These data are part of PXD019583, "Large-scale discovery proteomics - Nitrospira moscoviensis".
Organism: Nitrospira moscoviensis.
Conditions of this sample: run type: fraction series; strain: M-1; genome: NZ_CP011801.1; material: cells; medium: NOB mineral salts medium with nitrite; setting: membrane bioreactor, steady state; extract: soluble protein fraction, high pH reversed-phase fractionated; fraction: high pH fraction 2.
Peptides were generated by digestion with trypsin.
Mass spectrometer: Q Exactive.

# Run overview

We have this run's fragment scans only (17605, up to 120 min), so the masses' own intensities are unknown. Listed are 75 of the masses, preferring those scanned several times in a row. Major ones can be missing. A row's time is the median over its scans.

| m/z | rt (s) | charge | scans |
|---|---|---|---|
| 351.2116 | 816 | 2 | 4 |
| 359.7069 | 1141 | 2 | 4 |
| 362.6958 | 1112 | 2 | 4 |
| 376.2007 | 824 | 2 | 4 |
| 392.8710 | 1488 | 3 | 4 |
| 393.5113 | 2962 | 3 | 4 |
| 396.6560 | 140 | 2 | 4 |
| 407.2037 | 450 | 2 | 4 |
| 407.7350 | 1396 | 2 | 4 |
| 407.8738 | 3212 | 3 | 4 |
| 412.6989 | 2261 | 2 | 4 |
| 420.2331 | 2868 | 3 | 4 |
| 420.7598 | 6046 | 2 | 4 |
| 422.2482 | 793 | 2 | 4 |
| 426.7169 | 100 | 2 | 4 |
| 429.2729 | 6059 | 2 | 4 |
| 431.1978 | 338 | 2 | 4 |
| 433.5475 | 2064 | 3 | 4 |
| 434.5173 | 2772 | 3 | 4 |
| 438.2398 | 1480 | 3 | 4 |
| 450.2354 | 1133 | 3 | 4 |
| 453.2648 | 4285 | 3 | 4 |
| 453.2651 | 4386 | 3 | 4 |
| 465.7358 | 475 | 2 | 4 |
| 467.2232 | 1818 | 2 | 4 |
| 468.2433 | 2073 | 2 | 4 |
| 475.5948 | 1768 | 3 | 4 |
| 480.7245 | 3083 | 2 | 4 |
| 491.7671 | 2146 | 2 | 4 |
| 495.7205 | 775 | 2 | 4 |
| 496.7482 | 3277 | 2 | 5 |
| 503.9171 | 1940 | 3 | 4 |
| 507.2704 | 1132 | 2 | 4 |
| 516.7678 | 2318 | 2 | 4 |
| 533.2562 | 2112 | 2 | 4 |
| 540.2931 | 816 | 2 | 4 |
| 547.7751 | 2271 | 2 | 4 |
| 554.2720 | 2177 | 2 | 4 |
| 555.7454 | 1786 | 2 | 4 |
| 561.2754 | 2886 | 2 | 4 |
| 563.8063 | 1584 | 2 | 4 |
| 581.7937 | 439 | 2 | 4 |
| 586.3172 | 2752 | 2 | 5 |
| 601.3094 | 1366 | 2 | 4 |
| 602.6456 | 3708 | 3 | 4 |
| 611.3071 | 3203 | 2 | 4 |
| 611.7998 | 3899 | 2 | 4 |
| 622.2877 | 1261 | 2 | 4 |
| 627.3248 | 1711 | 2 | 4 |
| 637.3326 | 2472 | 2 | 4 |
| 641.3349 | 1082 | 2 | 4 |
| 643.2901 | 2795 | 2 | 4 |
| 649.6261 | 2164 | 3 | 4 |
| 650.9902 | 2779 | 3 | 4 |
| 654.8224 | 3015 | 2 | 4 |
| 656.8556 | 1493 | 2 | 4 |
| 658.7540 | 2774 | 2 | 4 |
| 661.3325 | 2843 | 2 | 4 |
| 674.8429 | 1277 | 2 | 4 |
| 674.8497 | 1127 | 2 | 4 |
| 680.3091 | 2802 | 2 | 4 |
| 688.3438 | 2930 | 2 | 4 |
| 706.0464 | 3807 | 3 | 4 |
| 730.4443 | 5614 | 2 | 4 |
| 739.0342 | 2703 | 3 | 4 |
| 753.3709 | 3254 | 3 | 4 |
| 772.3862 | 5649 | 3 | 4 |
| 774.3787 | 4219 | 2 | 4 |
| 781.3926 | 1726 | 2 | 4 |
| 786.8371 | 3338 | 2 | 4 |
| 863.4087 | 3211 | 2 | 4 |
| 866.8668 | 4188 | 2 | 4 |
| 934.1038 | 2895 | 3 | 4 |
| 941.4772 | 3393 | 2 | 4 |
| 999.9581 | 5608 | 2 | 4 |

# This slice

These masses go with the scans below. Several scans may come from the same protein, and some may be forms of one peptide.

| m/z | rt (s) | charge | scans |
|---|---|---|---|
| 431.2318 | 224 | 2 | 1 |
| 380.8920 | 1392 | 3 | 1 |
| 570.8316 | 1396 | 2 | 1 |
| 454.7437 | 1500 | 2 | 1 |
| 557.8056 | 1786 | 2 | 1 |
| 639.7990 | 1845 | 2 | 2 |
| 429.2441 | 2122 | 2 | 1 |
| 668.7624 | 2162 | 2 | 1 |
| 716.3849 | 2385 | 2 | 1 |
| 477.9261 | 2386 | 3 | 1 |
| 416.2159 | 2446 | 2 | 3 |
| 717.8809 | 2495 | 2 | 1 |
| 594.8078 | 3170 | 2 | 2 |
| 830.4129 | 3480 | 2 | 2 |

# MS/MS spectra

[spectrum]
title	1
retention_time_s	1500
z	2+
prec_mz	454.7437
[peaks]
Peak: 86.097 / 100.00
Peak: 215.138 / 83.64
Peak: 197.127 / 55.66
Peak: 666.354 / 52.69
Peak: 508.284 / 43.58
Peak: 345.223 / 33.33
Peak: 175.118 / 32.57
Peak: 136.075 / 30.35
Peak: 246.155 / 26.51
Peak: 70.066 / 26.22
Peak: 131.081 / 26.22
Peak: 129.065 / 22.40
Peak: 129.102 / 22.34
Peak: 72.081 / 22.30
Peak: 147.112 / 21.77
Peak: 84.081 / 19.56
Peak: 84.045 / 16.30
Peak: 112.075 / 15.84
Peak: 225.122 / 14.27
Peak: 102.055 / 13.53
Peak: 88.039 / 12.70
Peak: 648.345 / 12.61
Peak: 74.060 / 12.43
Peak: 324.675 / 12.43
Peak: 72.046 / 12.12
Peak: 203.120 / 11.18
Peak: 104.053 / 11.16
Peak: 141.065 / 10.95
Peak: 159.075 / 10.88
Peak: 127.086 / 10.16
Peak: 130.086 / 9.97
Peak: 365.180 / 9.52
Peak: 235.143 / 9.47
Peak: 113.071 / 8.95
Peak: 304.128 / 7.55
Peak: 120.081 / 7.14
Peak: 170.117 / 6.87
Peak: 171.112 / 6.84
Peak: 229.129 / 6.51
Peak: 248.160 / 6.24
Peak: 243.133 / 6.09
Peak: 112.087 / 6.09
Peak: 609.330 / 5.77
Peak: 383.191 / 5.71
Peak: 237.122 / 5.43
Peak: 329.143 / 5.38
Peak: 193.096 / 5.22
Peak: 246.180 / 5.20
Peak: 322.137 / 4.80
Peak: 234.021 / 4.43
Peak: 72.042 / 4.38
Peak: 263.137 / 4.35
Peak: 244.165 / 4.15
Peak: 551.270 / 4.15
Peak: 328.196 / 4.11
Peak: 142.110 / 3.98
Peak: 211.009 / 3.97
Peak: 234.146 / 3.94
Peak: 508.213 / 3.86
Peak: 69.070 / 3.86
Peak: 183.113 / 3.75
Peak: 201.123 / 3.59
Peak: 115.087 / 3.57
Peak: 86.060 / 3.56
Best match: EIGTYVAR
Match probability: 99%
From: GspL periplasmic domain-containing protein (NITMOv2_2113, A0A0K2GC50)
Explained peaks: 72.081 -> V immonium, 74.060 -> T immonium, 84.045 -> E-H2O immonium, 86.097 -> L/I immonium, 102.055 -> a1+, 112.087 -> R-NH3 immonium, 131.081 -> int GT-CO, 136.075 -> Y immonium, 141.065 -> int GT-H2O, 159.075 -> int GT, 171.112 -> int IG, 175.118 -> y1+, 215.138 -> a2+, 225.122 -> b2-H2O+, 229.129 -> y2-NH3+, 235.143 -> int YV-CO, 243.133 -> b2+, 246.155 -> y2+, 263.137 -> int YV, 304.128 -> int GTY-H2O, 322.137 -> int GTY, 324.675 -> y6-H2O++, 328.196 -> y3-NH3+, 345.223 -> y3+, 383.191 -> b4-H2O+, 508.284 -> y4+, 609.330 -> y5+, 648.345 -> y6-H2O+, 666.354 -> y6+

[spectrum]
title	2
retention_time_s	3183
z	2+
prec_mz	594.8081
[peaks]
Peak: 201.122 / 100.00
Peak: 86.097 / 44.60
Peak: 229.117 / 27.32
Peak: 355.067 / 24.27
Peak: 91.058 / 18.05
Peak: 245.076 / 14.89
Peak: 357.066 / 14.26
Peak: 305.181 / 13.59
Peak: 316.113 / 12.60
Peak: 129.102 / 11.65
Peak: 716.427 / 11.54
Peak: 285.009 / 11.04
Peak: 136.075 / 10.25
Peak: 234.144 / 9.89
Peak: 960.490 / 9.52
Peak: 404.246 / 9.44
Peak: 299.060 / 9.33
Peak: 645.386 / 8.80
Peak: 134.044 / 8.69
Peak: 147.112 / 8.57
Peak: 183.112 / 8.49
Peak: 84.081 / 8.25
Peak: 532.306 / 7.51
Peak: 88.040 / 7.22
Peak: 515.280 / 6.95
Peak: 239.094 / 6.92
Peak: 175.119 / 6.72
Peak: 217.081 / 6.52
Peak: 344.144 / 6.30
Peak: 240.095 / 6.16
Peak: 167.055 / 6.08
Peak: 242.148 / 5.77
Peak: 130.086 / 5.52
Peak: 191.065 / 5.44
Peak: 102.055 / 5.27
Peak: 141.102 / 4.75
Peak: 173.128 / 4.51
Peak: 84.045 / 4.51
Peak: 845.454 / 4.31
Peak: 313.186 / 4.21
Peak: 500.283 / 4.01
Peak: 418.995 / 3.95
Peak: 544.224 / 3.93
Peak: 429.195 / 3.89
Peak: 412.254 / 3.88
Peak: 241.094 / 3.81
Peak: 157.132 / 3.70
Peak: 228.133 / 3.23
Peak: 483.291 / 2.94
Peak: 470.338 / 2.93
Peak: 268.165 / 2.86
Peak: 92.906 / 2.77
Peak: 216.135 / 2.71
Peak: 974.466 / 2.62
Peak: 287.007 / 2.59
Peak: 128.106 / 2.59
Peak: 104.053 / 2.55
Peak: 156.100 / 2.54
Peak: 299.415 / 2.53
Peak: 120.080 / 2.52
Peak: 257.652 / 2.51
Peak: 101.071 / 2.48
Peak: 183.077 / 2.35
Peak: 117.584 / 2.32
Best match: DLDEAIQVASK
Match probability: 99%
From: YCII-related domain-containing protein (NITMOv2_0940, A0A0K2G928)
Explained peaks: 84.045 -> E-H2O immonium, 84.081 -> K-NH3 immonium, 86.097 -> L/I immonium, 88.040 -> a1+, 101.071 -> Q immonium, 102.055 -> E immonium, 129.102 -> y1-H2O+, 130.086 -> y1-NH3+, 147.112 -> y1+, 201.122 -> a2+, 216.135 -> y2-H2O+, 217.081 -> int DE-CO, 228.133 -> int QV, 229.117 -> b2+, 234.144 -> y2+, 242.148 -> int IQ, 245.076 -> int DE, 257.652 -> y5-H2O++, 305.181 -> y3+, 313.186 -> int AIQ, 316.113 -> int DEA, 344.144 -> b3+, 404.246 -> y4+, 412.254 -> int AIQV, 429.195 -> int LDEA, 515.280 -> y5-NH3+, 532.306 -> y5+, 544.224 -> b5+, 645.386 -> y6+, 716.427 -> y7+, 960.490 -> y9+

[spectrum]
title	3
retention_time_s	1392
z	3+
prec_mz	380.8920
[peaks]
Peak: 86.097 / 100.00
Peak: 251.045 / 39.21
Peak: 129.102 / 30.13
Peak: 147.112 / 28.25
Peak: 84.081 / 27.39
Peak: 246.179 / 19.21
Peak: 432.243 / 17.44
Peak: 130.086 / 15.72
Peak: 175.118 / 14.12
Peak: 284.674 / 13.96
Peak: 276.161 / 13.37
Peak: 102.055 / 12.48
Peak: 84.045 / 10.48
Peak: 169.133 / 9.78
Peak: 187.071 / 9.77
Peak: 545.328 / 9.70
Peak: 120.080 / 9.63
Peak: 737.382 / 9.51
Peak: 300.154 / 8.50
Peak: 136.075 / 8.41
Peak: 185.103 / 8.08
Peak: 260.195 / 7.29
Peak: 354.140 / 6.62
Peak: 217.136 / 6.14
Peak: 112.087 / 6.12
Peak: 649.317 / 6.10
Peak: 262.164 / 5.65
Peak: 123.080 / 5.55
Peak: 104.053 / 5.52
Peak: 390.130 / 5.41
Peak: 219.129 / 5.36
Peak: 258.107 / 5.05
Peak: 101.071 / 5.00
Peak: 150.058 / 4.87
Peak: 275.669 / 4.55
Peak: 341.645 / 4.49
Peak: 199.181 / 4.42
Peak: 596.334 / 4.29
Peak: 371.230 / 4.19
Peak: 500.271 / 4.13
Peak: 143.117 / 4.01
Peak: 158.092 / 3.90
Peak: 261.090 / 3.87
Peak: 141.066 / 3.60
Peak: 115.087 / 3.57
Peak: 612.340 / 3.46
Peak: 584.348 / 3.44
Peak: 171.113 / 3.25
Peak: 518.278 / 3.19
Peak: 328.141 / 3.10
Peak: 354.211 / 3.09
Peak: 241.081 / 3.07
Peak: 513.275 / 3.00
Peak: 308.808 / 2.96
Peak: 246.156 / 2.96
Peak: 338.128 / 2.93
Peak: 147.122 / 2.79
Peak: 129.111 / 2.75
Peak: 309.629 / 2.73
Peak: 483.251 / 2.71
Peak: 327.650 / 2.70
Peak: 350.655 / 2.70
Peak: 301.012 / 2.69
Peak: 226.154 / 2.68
Best match: PKQELLGEVK
Match probability: 99%
From: RNA polymerase sigma factor SigA (rpoD, A0A0K2G9K6)
Explained peaks: 84.045 -> E-H2O immonium, 84.081 -> K-NH3 immonium, 86.097 -> L/I immonium, 101.071 -> Q immonium, 102.055 -> E immonium, 129.102 -> y1-H2O+, 130.086 -> y1-NH3+, 147.112 -> y1+, 226.154 -> b2+, 246.179 -> y2+, 300.154 -> int LGE, 354.211 -> b3+, 432.243 -> y4+, 483.251 -> b4+, 545.328 -> y5+, 596.334 -> b5+

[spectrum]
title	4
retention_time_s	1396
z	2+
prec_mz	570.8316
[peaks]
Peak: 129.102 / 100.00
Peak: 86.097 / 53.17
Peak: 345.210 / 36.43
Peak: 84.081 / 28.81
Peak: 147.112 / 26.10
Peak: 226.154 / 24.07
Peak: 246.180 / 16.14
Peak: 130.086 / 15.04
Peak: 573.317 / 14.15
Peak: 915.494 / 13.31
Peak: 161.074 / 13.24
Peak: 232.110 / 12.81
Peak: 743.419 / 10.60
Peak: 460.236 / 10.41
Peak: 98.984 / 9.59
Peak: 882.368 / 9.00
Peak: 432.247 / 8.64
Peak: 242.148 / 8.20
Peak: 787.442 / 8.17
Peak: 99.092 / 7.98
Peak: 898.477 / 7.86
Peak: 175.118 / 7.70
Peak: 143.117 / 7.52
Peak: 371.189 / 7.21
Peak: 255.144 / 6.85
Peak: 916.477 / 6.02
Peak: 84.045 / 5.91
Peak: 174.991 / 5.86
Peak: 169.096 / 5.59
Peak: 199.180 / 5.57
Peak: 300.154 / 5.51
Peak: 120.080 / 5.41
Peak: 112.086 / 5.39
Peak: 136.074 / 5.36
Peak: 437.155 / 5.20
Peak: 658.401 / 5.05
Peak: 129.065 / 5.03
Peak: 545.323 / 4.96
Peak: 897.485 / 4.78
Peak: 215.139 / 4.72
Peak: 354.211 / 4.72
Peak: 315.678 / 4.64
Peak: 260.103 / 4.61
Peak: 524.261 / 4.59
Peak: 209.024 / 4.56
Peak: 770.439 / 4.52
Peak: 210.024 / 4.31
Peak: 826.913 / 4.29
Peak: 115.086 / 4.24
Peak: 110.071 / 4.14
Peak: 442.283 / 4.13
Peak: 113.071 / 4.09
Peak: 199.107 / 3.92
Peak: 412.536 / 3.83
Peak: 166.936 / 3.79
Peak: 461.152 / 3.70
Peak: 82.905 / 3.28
Same neutral mass as scan 3, in a different charge state and at about the same time. Recurring here: scan 3's b2+, b3+, y1+, y2+, y4+ and y5+.
Best match: PKQELLGEVK
Match probability: 99%
From: RNA polymerase sigma factor SigA (rpoD, A0A0K2G9K6)
Explained peaks: 84.045 -> E-H2O immonium, 84.081 -> K-NH3 immonium, 86.097 -> L/I immonium, 129.102 -> y1-H2O+, 130.086 -> y1-NH3+, 147.112 -> y1+, 226.154 -> b2+, 246.180 -> y2+, 300.154 -> int LGE, 354.211 -> b3+, 371.189 -> int QEL, 432.247 -> y4+, 545.323 -> y5+, 658.401 -> y6+, 770.439 -> y7-NH3+, 787.442 -> y7+, 897.485 -> y8-H2O+, 898.477 -> y8-NH3+, 915.494 -> y8+

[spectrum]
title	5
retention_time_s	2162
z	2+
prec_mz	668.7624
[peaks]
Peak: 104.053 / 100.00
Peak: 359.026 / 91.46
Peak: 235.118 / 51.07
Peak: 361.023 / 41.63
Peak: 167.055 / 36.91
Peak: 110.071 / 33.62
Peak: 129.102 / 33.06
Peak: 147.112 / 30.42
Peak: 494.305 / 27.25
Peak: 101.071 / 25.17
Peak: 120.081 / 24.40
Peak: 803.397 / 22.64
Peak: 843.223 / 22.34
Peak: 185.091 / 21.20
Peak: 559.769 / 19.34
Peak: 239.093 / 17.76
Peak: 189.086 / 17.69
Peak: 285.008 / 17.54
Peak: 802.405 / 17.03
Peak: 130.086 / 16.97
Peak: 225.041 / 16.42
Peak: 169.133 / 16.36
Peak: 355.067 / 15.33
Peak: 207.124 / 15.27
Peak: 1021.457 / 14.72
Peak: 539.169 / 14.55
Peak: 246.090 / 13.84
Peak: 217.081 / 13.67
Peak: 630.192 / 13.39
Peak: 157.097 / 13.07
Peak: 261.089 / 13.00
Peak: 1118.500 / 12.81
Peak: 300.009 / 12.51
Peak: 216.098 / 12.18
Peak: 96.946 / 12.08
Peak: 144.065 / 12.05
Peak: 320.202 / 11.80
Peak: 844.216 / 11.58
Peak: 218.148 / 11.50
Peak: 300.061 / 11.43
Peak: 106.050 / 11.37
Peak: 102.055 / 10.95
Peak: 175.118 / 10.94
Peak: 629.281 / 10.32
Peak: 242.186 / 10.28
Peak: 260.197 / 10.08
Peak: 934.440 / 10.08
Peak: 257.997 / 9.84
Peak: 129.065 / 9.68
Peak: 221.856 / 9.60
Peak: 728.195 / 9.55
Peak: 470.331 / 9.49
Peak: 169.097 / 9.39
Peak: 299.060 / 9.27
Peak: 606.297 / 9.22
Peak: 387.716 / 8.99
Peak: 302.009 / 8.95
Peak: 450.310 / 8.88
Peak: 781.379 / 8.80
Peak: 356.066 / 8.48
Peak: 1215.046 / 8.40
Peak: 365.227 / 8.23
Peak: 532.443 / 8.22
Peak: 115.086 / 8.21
Best match: no reliable match

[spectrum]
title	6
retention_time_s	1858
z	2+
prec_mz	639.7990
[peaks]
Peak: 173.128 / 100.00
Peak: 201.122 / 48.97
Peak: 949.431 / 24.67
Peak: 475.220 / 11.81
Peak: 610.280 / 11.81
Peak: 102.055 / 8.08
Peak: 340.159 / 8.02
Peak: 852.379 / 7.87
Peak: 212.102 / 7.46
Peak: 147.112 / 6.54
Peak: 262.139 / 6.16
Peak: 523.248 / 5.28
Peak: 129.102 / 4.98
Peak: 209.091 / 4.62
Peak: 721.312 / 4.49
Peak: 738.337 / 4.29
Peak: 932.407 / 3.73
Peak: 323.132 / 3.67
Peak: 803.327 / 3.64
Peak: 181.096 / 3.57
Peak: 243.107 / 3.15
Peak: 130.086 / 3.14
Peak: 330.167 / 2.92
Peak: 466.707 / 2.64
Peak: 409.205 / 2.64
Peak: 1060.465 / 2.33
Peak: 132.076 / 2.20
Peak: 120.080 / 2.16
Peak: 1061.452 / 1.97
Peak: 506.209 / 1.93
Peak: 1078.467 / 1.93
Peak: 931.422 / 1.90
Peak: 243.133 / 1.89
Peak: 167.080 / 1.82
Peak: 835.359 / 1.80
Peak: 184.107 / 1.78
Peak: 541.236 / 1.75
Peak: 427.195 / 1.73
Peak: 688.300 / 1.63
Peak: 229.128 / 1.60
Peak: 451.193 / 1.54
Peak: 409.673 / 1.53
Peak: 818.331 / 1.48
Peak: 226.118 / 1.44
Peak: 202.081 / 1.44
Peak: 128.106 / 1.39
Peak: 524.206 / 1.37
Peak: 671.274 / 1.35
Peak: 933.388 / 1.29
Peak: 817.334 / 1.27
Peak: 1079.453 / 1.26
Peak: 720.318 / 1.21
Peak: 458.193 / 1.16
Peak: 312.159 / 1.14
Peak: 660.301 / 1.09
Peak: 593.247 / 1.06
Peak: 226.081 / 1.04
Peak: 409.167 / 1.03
Best match: SLEPNQSNFDK
Match probability: 99%
From: Signal peptidase I (lepB, A0A0K2GFH6)
Explained peaks: 102.055 -> E immonium, 120.080 -> F immonium, 129.102 -> y1-H2O+, 130.086 -> y1-NH3+, 147.112 -> y1+, 173.128 -> a2+, 184.107 -> int PN-CO, 201.122 -> b2+, 202.081 -> int SN, 212.102 -> int PN, 243.107 -> int NQ, 243.133 -> int LE, 262.139 -> y2+, 330.167 -> b3+, 340.159 -> int PNQ, 409.205 -> y3+, 466.707 -> y8-NH3++, 475.220 -> y8++, 523.248 -> y4+, 541.236 -> int PNQSN, 593.247 -> y5-NH3+, 610.280 -> y5+, 688.300 -> int PNQSNF, 721.312 -> y6-NH3+, 738.337 -> y6+, 835.359 -> y7-NH3+, 852.379 -> y7+, 931.422 -> y8-H2O+, 932.407 -> y8-NH3+, 949.431 -> y8+, 1060.465 -> y9-H2O+, 1061.452 -> y9-NH3+, 1078.467 -> y9+

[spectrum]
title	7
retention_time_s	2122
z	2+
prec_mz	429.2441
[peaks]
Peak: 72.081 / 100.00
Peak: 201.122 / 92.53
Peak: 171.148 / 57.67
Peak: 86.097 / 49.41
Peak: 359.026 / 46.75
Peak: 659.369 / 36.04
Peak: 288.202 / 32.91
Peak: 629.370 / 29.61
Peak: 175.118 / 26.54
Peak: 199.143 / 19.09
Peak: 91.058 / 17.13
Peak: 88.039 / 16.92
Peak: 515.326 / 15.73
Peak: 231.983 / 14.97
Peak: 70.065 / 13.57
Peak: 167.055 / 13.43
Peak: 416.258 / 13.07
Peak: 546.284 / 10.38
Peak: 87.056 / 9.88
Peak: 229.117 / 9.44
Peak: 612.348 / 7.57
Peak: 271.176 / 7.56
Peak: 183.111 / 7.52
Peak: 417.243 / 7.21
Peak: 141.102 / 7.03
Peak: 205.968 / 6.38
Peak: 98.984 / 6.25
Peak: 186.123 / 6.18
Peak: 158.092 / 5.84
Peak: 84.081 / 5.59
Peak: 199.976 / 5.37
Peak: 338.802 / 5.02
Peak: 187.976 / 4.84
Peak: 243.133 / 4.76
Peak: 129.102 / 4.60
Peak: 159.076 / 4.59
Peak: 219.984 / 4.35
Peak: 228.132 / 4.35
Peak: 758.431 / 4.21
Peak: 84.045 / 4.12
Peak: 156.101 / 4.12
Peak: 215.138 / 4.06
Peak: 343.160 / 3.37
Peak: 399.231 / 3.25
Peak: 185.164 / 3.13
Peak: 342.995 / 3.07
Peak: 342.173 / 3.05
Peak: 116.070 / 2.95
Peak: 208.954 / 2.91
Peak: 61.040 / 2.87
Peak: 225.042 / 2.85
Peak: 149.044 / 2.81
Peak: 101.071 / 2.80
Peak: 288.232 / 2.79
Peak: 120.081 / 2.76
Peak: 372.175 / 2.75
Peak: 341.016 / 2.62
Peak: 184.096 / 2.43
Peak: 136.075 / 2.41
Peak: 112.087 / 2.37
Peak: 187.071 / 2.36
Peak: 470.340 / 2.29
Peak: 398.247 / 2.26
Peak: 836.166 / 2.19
Best match: DLNVQIR
Match probability: 99%
From: RNA polymerase sigma factor SigA (rpoD, A0A0K2G9K6)
Explained peaks: 72.081 -> V immonium, 84.045 -> Q-NH3 immonium, 86.097 -> L/I immonium, 87.056 -> N immonium, 88.039 -> a1+, 101.071 -> Q immonium, 112.087 -> R-NH3 immonium, 158.092 -> y1-NH3+, 175.118 -> y1+, 201.122 -> a2+, 228.132 -> int LN, 229.117 -> b2+, 271.176 -> y2-NH3+, 288.202 -> y2+, 342.173 -> int NVQ, 343.160 -> b3+, 398.247 -> y3-H2O+, 399.231 -> y3-NH3+, 416.258 -> y3+, 515.326 -> y4+, 612.348 -> y5-NH3+, 629.370 -> y5+
Likely interfering peptide: VVLEEIR [z=2] - 199.143 -> b2+, 417.243 -> y3+, 546.284 -> y4+, 659.369 -> y5+, 758.431 -> y6+

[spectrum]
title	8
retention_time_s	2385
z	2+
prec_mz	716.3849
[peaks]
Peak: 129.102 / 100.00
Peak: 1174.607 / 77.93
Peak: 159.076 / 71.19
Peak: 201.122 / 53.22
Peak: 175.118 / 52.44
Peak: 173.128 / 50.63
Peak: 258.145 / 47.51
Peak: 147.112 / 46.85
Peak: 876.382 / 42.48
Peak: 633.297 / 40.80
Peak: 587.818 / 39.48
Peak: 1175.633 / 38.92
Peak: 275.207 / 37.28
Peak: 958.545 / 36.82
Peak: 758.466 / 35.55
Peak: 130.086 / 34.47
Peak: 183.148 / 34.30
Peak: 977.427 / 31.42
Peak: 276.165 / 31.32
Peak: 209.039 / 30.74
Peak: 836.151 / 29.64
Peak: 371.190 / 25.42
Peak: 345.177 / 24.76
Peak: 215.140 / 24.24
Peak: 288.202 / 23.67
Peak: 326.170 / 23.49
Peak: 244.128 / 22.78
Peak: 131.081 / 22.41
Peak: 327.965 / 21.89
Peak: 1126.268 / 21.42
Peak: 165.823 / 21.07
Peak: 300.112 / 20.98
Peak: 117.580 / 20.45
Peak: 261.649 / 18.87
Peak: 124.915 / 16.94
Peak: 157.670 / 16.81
Best match: TGVSEEALQEIKK
Match probability: 99%
From: RNA polymerase sigma factor SigA (rpoD, A0A0K2G9K6)
Explained peaks: 129.102 -> y1-H2O+, 130.086 -> y1-NH3+, 131.081 -> a2+, 147.112 -> y1+, 159.076 -> b2+, 244.128 -> int GVS, 258.145 -> b3+, 275.207 -> y2+, 345.177 -> b4+, 371.190 -> int LQE, 587.818 -> y10++, 758.466 -> y6+, 958.545 -> y8+

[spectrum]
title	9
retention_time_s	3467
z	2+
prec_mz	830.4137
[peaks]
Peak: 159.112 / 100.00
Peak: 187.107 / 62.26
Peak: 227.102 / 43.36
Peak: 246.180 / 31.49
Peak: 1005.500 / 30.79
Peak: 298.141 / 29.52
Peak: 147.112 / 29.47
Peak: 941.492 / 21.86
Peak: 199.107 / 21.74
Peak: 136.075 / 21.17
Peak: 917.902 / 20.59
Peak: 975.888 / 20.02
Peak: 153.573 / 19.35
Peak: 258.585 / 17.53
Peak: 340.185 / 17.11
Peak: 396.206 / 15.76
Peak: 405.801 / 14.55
Best match: SVEPEINM[Oxidation]IQQEVK
Match probability: 90%
From: Sec-independent protein translocase protein TatA (tatA, A0A0K2GIN4)
Explained peaks: 147.112 -> y1+, 159.112 -> a2+, 187.107 -> b2+, 199.107 -> int EP-CO, 227.102 -> int EP, 246.180 -> y2+, 298.141 -> b3-H2O+, 340.185 -> int PEI, 1005.500 -> y8+

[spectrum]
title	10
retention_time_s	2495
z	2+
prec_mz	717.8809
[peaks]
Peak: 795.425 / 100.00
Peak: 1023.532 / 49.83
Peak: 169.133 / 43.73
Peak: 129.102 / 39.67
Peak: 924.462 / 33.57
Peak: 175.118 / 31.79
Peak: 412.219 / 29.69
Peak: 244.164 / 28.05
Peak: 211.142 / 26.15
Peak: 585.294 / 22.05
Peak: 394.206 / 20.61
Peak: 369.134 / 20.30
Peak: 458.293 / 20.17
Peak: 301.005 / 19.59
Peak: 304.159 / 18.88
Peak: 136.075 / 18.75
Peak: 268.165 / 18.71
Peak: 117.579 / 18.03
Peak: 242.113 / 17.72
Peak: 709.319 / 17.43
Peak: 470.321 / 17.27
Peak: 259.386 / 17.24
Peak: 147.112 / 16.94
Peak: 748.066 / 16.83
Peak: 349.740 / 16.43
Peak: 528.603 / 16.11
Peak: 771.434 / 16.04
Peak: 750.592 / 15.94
Best match: SGPVAVEPLPPSER
Match probability: 99%
From: DUF2062 domain-containing protein (NITMOv2_3544, A0A0K2GG76)
Explained peaks: 175.118 -> y1+, 211.142 -> int PL, 242.113 -> b3+, 268.165 -> int PVA, 304.159 -> y2+, 394.206 -> b5-H2O+, 412.219 -> b5+, 585.294 -> y5+, 795.425 -> y7+, 924.462 -> y8+, 1023.532 -> y9+

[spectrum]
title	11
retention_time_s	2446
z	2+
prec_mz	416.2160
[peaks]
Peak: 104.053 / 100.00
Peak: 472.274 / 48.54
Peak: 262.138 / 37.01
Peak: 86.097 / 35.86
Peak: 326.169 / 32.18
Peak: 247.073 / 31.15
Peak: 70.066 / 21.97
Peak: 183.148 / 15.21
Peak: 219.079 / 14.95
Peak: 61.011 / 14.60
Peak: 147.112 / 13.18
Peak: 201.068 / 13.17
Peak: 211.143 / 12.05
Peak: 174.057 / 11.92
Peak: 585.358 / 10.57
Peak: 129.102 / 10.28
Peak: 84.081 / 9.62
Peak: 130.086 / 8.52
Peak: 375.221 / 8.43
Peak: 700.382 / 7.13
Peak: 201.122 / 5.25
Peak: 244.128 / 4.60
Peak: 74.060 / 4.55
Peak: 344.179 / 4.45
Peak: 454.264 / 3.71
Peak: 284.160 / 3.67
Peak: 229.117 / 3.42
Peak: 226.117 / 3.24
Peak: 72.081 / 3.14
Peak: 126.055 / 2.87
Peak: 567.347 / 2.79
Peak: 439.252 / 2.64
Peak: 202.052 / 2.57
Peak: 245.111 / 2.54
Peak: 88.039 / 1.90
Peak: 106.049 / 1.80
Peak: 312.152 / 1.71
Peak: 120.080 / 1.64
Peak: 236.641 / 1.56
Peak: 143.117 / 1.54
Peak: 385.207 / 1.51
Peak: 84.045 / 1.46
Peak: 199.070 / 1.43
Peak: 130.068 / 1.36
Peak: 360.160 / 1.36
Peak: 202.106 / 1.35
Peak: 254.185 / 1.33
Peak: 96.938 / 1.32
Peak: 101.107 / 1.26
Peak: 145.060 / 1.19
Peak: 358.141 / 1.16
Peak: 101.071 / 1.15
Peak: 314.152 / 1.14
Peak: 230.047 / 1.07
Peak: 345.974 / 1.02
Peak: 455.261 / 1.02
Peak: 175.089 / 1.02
Best match: MDLPLDK
Match probability: 99%
From: RNA polymerase sigma factor SigA (rpoD, A0A0K2G9K6)
Explained peaks: 70.066 -> P immonium, 84.081 -> K-NH3 immonium, 86.097 -> L/I immonium, 88.039 -> D immonium, 101.107 -> K immonium, 104.053 -> M immonium, 129.102 -> y1-H2O+, 130.086 -> y1-NH3+, 147.112 -> y1+, 183.148 -> int LP-CO, 201.122 -> int DL-CO, 211.143 -> int LP, 219.079 -> a2+, 229.117 -> int DL, 236.641 -> y4++, 244.128 -> y2-H2O+, 245.111 -> y2-NH3+, 247.073 -> b2+, 262.138 -> y2+, 326.169 -> int DLP, 360.160 -> b3+, 375.221 -> y3+, 439.252 -> int DLPL, 454.264 -> y4-H2O+, 472.274 -> y4+, 567.347 -> y5-H2O+, 585.358 -> y5+, 700.382 -> y6+

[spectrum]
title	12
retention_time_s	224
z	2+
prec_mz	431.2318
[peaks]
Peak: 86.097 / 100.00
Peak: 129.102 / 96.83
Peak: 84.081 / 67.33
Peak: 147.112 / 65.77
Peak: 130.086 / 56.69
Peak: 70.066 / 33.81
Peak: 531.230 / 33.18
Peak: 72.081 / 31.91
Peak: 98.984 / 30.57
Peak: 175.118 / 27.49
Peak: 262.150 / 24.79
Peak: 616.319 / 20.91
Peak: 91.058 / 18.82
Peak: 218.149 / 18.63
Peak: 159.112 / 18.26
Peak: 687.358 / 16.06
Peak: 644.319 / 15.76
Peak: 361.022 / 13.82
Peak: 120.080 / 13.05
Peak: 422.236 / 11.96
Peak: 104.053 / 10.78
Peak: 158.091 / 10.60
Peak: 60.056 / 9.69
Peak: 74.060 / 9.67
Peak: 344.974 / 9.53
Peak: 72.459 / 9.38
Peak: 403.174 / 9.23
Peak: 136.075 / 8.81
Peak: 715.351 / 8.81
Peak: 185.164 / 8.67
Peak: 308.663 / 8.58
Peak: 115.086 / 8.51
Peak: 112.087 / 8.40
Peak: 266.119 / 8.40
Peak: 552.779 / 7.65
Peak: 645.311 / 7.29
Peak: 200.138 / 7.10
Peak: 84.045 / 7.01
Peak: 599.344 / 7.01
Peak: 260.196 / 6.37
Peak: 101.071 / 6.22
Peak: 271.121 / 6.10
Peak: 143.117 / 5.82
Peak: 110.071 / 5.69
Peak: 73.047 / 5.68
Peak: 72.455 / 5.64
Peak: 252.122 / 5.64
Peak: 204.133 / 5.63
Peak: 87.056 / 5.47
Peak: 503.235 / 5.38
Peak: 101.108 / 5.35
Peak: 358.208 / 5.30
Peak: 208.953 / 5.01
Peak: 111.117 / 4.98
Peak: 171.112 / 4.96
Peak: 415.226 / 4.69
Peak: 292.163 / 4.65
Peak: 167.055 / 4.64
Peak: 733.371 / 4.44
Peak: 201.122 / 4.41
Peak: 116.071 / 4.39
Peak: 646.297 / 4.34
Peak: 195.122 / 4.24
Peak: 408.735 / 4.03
Best match: MRDQLAK
Match probability: 90%
From: Orotate phosphoribosyltransferase (pyrE, A0A0K2G6V4)
Explained peaks: 84.045 -> Q-NH3 immonium, 84.081 -> K-NH3 immonium, 86.097 -> L/I immonium, 101.071 -> Q immonium, 101.108 -> K immonium, 104.053 -> M immonium, 112.087 -> R-NH3 immonium, 129.102 -> y1-H2O+, 130.086 -> y1-NH3+, 147.112 -> y1+, 200.138 -> y2-H2O+, 201.122 -> y2-NH3+, 218.149 -> y2+, 266.119 -> b4++, 271.121 -> b2-NH3+, 403.174 -> b3+, 503.235 -> a4+, 531.230 -> b4+, 616.319 -> a5+, 644.319 -> b5+, 687.358 -> a6+, 715.351 -> b6+

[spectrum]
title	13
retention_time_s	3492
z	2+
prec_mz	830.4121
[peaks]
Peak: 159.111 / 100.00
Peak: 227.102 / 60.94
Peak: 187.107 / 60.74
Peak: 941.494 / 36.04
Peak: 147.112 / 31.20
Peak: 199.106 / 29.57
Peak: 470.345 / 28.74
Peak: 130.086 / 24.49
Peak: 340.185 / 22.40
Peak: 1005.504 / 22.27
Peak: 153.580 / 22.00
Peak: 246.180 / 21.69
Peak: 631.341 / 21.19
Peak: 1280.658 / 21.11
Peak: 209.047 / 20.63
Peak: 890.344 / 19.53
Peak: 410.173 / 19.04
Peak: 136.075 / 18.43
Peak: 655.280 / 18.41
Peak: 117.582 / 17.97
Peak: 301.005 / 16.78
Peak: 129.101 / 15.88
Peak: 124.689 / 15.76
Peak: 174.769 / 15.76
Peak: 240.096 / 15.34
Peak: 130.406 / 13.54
Same precursor as scan 9 and at about the same time. The peaks in common include that scan's b2+, y1+, y2+ and y8+.
Best match: SVEPEINM[Oxidation]IQQEVK
Match probability: 90%
From: Sec-independent protein translocase protein TatA (tatA, A0A0K2GIN4)
Explained peaks: 129.101 -> y1-H2O+, 130.086 -> y1-NH3+, 147.112 -> y1+, 159.111 -> a2+, 187.107 -> b2+, 246.180 -> y2+, 340.185 -> int PEI, 631.341 -> y5+, 941.494 -> y8-CH4SO+, 1005.504 -> y8+

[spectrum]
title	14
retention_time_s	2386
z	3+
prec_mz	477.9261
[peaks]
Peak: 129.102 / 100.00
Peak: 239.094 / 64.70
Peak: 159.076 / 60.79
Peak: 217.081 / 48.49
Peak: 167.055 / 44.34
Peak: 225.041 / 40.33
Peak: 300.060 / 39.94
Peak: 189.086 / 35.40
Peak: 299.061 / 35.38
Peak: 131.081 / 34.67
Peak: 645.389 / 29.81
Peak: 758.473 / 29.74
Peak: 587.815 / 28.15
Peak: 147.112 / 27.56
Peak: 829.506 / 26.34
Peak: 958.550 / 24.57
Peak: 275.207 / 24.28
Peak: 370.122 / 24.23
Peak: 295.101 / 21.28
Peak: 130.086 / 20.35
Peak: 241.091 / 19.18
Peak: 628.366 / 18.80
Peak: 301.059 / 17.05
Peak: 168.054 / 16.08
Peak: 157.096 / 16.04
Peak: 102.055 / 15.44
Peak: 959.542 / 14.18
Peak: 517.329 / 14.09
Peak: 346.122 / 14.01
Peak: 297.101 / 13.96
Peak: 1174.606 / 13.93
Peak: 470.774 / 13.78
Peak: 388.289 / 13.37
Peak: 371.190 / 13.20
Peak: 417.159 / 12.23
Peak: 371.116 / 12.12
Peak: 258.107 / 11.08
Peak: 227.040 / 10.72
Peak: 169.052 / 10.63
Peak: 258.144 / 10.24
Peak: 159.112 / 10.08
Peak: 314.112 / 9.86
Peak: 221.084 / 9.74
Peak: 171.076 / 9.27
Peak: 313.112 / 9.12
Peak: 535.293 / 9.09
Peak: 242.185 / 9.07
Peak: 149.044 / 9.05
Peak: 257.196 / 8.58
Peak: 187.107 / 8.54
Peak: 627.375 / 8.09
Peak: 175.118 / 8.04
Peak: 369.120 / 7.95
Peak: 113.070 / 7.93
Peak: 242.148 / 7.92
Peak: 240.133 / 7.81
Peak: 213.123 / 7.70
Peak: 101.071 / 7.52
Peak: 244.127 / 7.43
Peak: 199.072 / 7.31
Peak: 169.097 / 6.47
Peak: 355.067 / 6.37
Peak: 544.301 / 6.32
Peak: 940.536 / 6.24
Same neutral mass as scan 8, in a different charge state and at about the same time. The peaks in common include scan 8's b2+, b3+, y1+, y2+, y6+, y8+ and y10++.
Best match: TGVSEEALQEIKK
Match probability: 99%
From: RNA polymerase sigma factor SigA (rpoD, A0A0K2G9K6)
Explained peaks: 101.071 -> Q immonium, 102.055 -> E immonium, 129.102 -> y1-H2O+, 130.086 -> y1-NH3+, 131.081 -> a2+, 147.112 -> y1+, 159.076 -> b2+, 240.133 -> b3-H2O+, 244.127 -> int GVS, 257.196 -> y2-H2O+, 258.144 -> b3+, 275.207 -> y2+, 346.122 -> int SEE, 371.190 -> int LQE, 388.289 -> y3+, 417.159 -> int SEEA, 470.774 -> y8-H2O++, 517.329 -> y4+, 535.293 -> y9-H2O++, 544.301 -> y9++, 587.815 -> y10++, 627.375 -> y5-H2O+, 628.366 -> y5-NH3+, 645.389 -> y5+, 758.473 -> y6+, 829.506 -> y7+, 940.536 -> y8-H2O+, 958.550 -> y8+

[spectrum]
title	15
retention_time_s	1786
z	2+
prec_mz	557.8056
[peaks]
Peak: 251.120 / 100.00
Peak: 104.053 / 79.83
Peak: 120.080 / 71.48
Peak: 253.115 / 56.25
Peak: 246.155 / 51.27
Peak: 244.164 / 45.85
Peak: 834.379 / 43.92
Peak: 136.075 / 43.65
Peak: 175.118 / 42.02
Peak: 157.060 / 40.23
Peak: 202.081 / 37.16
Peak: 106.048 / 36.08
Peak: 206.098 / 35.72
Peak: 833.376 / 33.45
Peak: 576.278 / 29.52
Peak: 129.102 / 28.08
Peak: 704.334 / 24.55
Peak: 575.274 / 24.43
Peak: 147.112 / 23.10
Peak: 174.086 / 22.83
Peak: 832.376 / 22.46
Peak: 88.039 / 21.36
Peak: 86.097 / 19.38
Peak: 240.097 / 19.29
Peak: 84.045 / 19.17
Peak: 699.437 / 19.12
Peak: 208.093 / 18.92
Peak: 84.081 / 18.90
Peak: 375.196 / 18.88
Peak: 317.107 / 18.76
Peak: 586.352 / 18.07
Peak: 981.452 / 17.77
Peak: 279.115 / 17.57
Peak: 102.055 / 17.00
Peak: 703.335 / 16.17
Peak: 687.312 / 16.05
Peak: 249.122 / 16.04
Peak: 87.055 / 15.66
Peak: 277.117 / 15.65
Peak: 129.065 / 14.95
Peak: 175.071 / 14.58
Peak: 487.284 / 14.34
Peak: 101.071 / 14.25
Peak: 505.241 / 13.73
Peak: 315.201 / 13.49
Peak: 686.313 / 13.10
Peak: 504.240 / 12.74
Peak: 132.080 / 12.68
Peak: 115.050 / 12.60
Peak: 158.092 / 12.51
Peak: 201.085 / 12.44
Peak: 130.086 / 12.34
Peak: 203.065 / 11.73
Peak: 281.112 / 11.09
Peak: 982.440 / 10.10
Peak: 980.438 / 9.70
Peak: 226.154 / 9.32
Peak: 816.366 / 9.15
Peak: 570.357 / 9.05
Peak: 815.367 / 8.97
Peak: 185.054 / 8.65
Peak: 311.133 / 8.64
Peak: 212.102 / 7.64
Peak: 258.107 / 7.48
Best match: NSDVLVTAAPK
Match probability: 99%
From: GspL periplasmic domain-containing protein (NITMOv2_2113, A0A0K2GC50)
Explained peaks: 84.081 -> K-NH3 immonium, 86.097 -> L/I immonium, 87.055 -> a1+, 88.039 -> D immonium, 129.102 -> y1-H2O+, 130.086 -> y1-NH3+, 147.112 -> y1+, 174.086 -> a2+, 185.054 -> b2-NH3+, 202.081 -> b2+, 226.154 -> y2-H2O+, 244.164 -> y2+, 315.201 -> y3+, 317.107 -> b3+, 487.284 -> y5+, 586.352 -> y6+, 699.437 -> y7+

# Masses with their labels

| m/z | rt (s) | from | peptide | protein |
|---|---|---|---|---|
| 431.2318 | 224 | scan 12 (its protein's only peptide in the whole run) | MRDQLAK | pyrE (rests on one peptide) |
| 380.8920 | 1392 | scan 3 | PKQELLGEVK | rpoD |
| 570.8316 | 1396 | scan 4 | PKQELLGEVK | rpoD |
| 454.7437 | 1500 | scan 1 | EIGTYVAR | GspL periplasmic domain-containing protein (A0A0K2GC50) |
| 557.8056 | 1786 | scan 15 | NSDVLVTAAPK | GspL periplasmic domain-containing protein (A0A0K2GC50) |
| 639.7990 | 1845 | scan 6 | SLEPNQSNFDK | lepB |
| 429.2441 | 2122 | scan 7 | DLNVQIR | rpoD |
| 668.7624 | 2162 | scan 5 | no label | - |
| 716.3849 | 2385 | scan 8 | TGVSEEALQEIKK | rpoD |
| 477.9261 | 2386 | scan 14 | TGVSEEALQEIKK | rpoD |
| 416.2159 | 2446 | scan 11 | MDLPLDK | rpoD |
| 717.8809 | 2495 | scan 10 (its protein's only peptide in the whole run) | SGPVAVEPLPPSER | DUF2062 domain-containing protein (A0A0K2GG76) (rests on one peptide) |
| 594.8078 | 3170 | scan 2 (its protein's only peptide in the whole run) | DLDEAIQVASK | YCII-related domain-containing protein (A0A0K2G928) (rests on one peptide) |
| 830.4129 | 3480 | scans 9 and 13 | SVEPEINM[Oxidation]IQQEVK | tatA |

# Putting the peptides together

- Scans 1 and 15: 2 peptides of GspL periplasmic domain-containing protein (NITMOv2_2113, A0A0K2GC50). These scans cover residues 136-146 and 291-298 of its 526 residues.
- Scans 3, 4, 7, 8, 11 and 14: 4 peptides of RNA polymerase sigma factor SigA (rpoD, A0A0K2G9K6). These scans cover residues 2-11, 266-272, 313-325 and 478-484 of its 605 residues.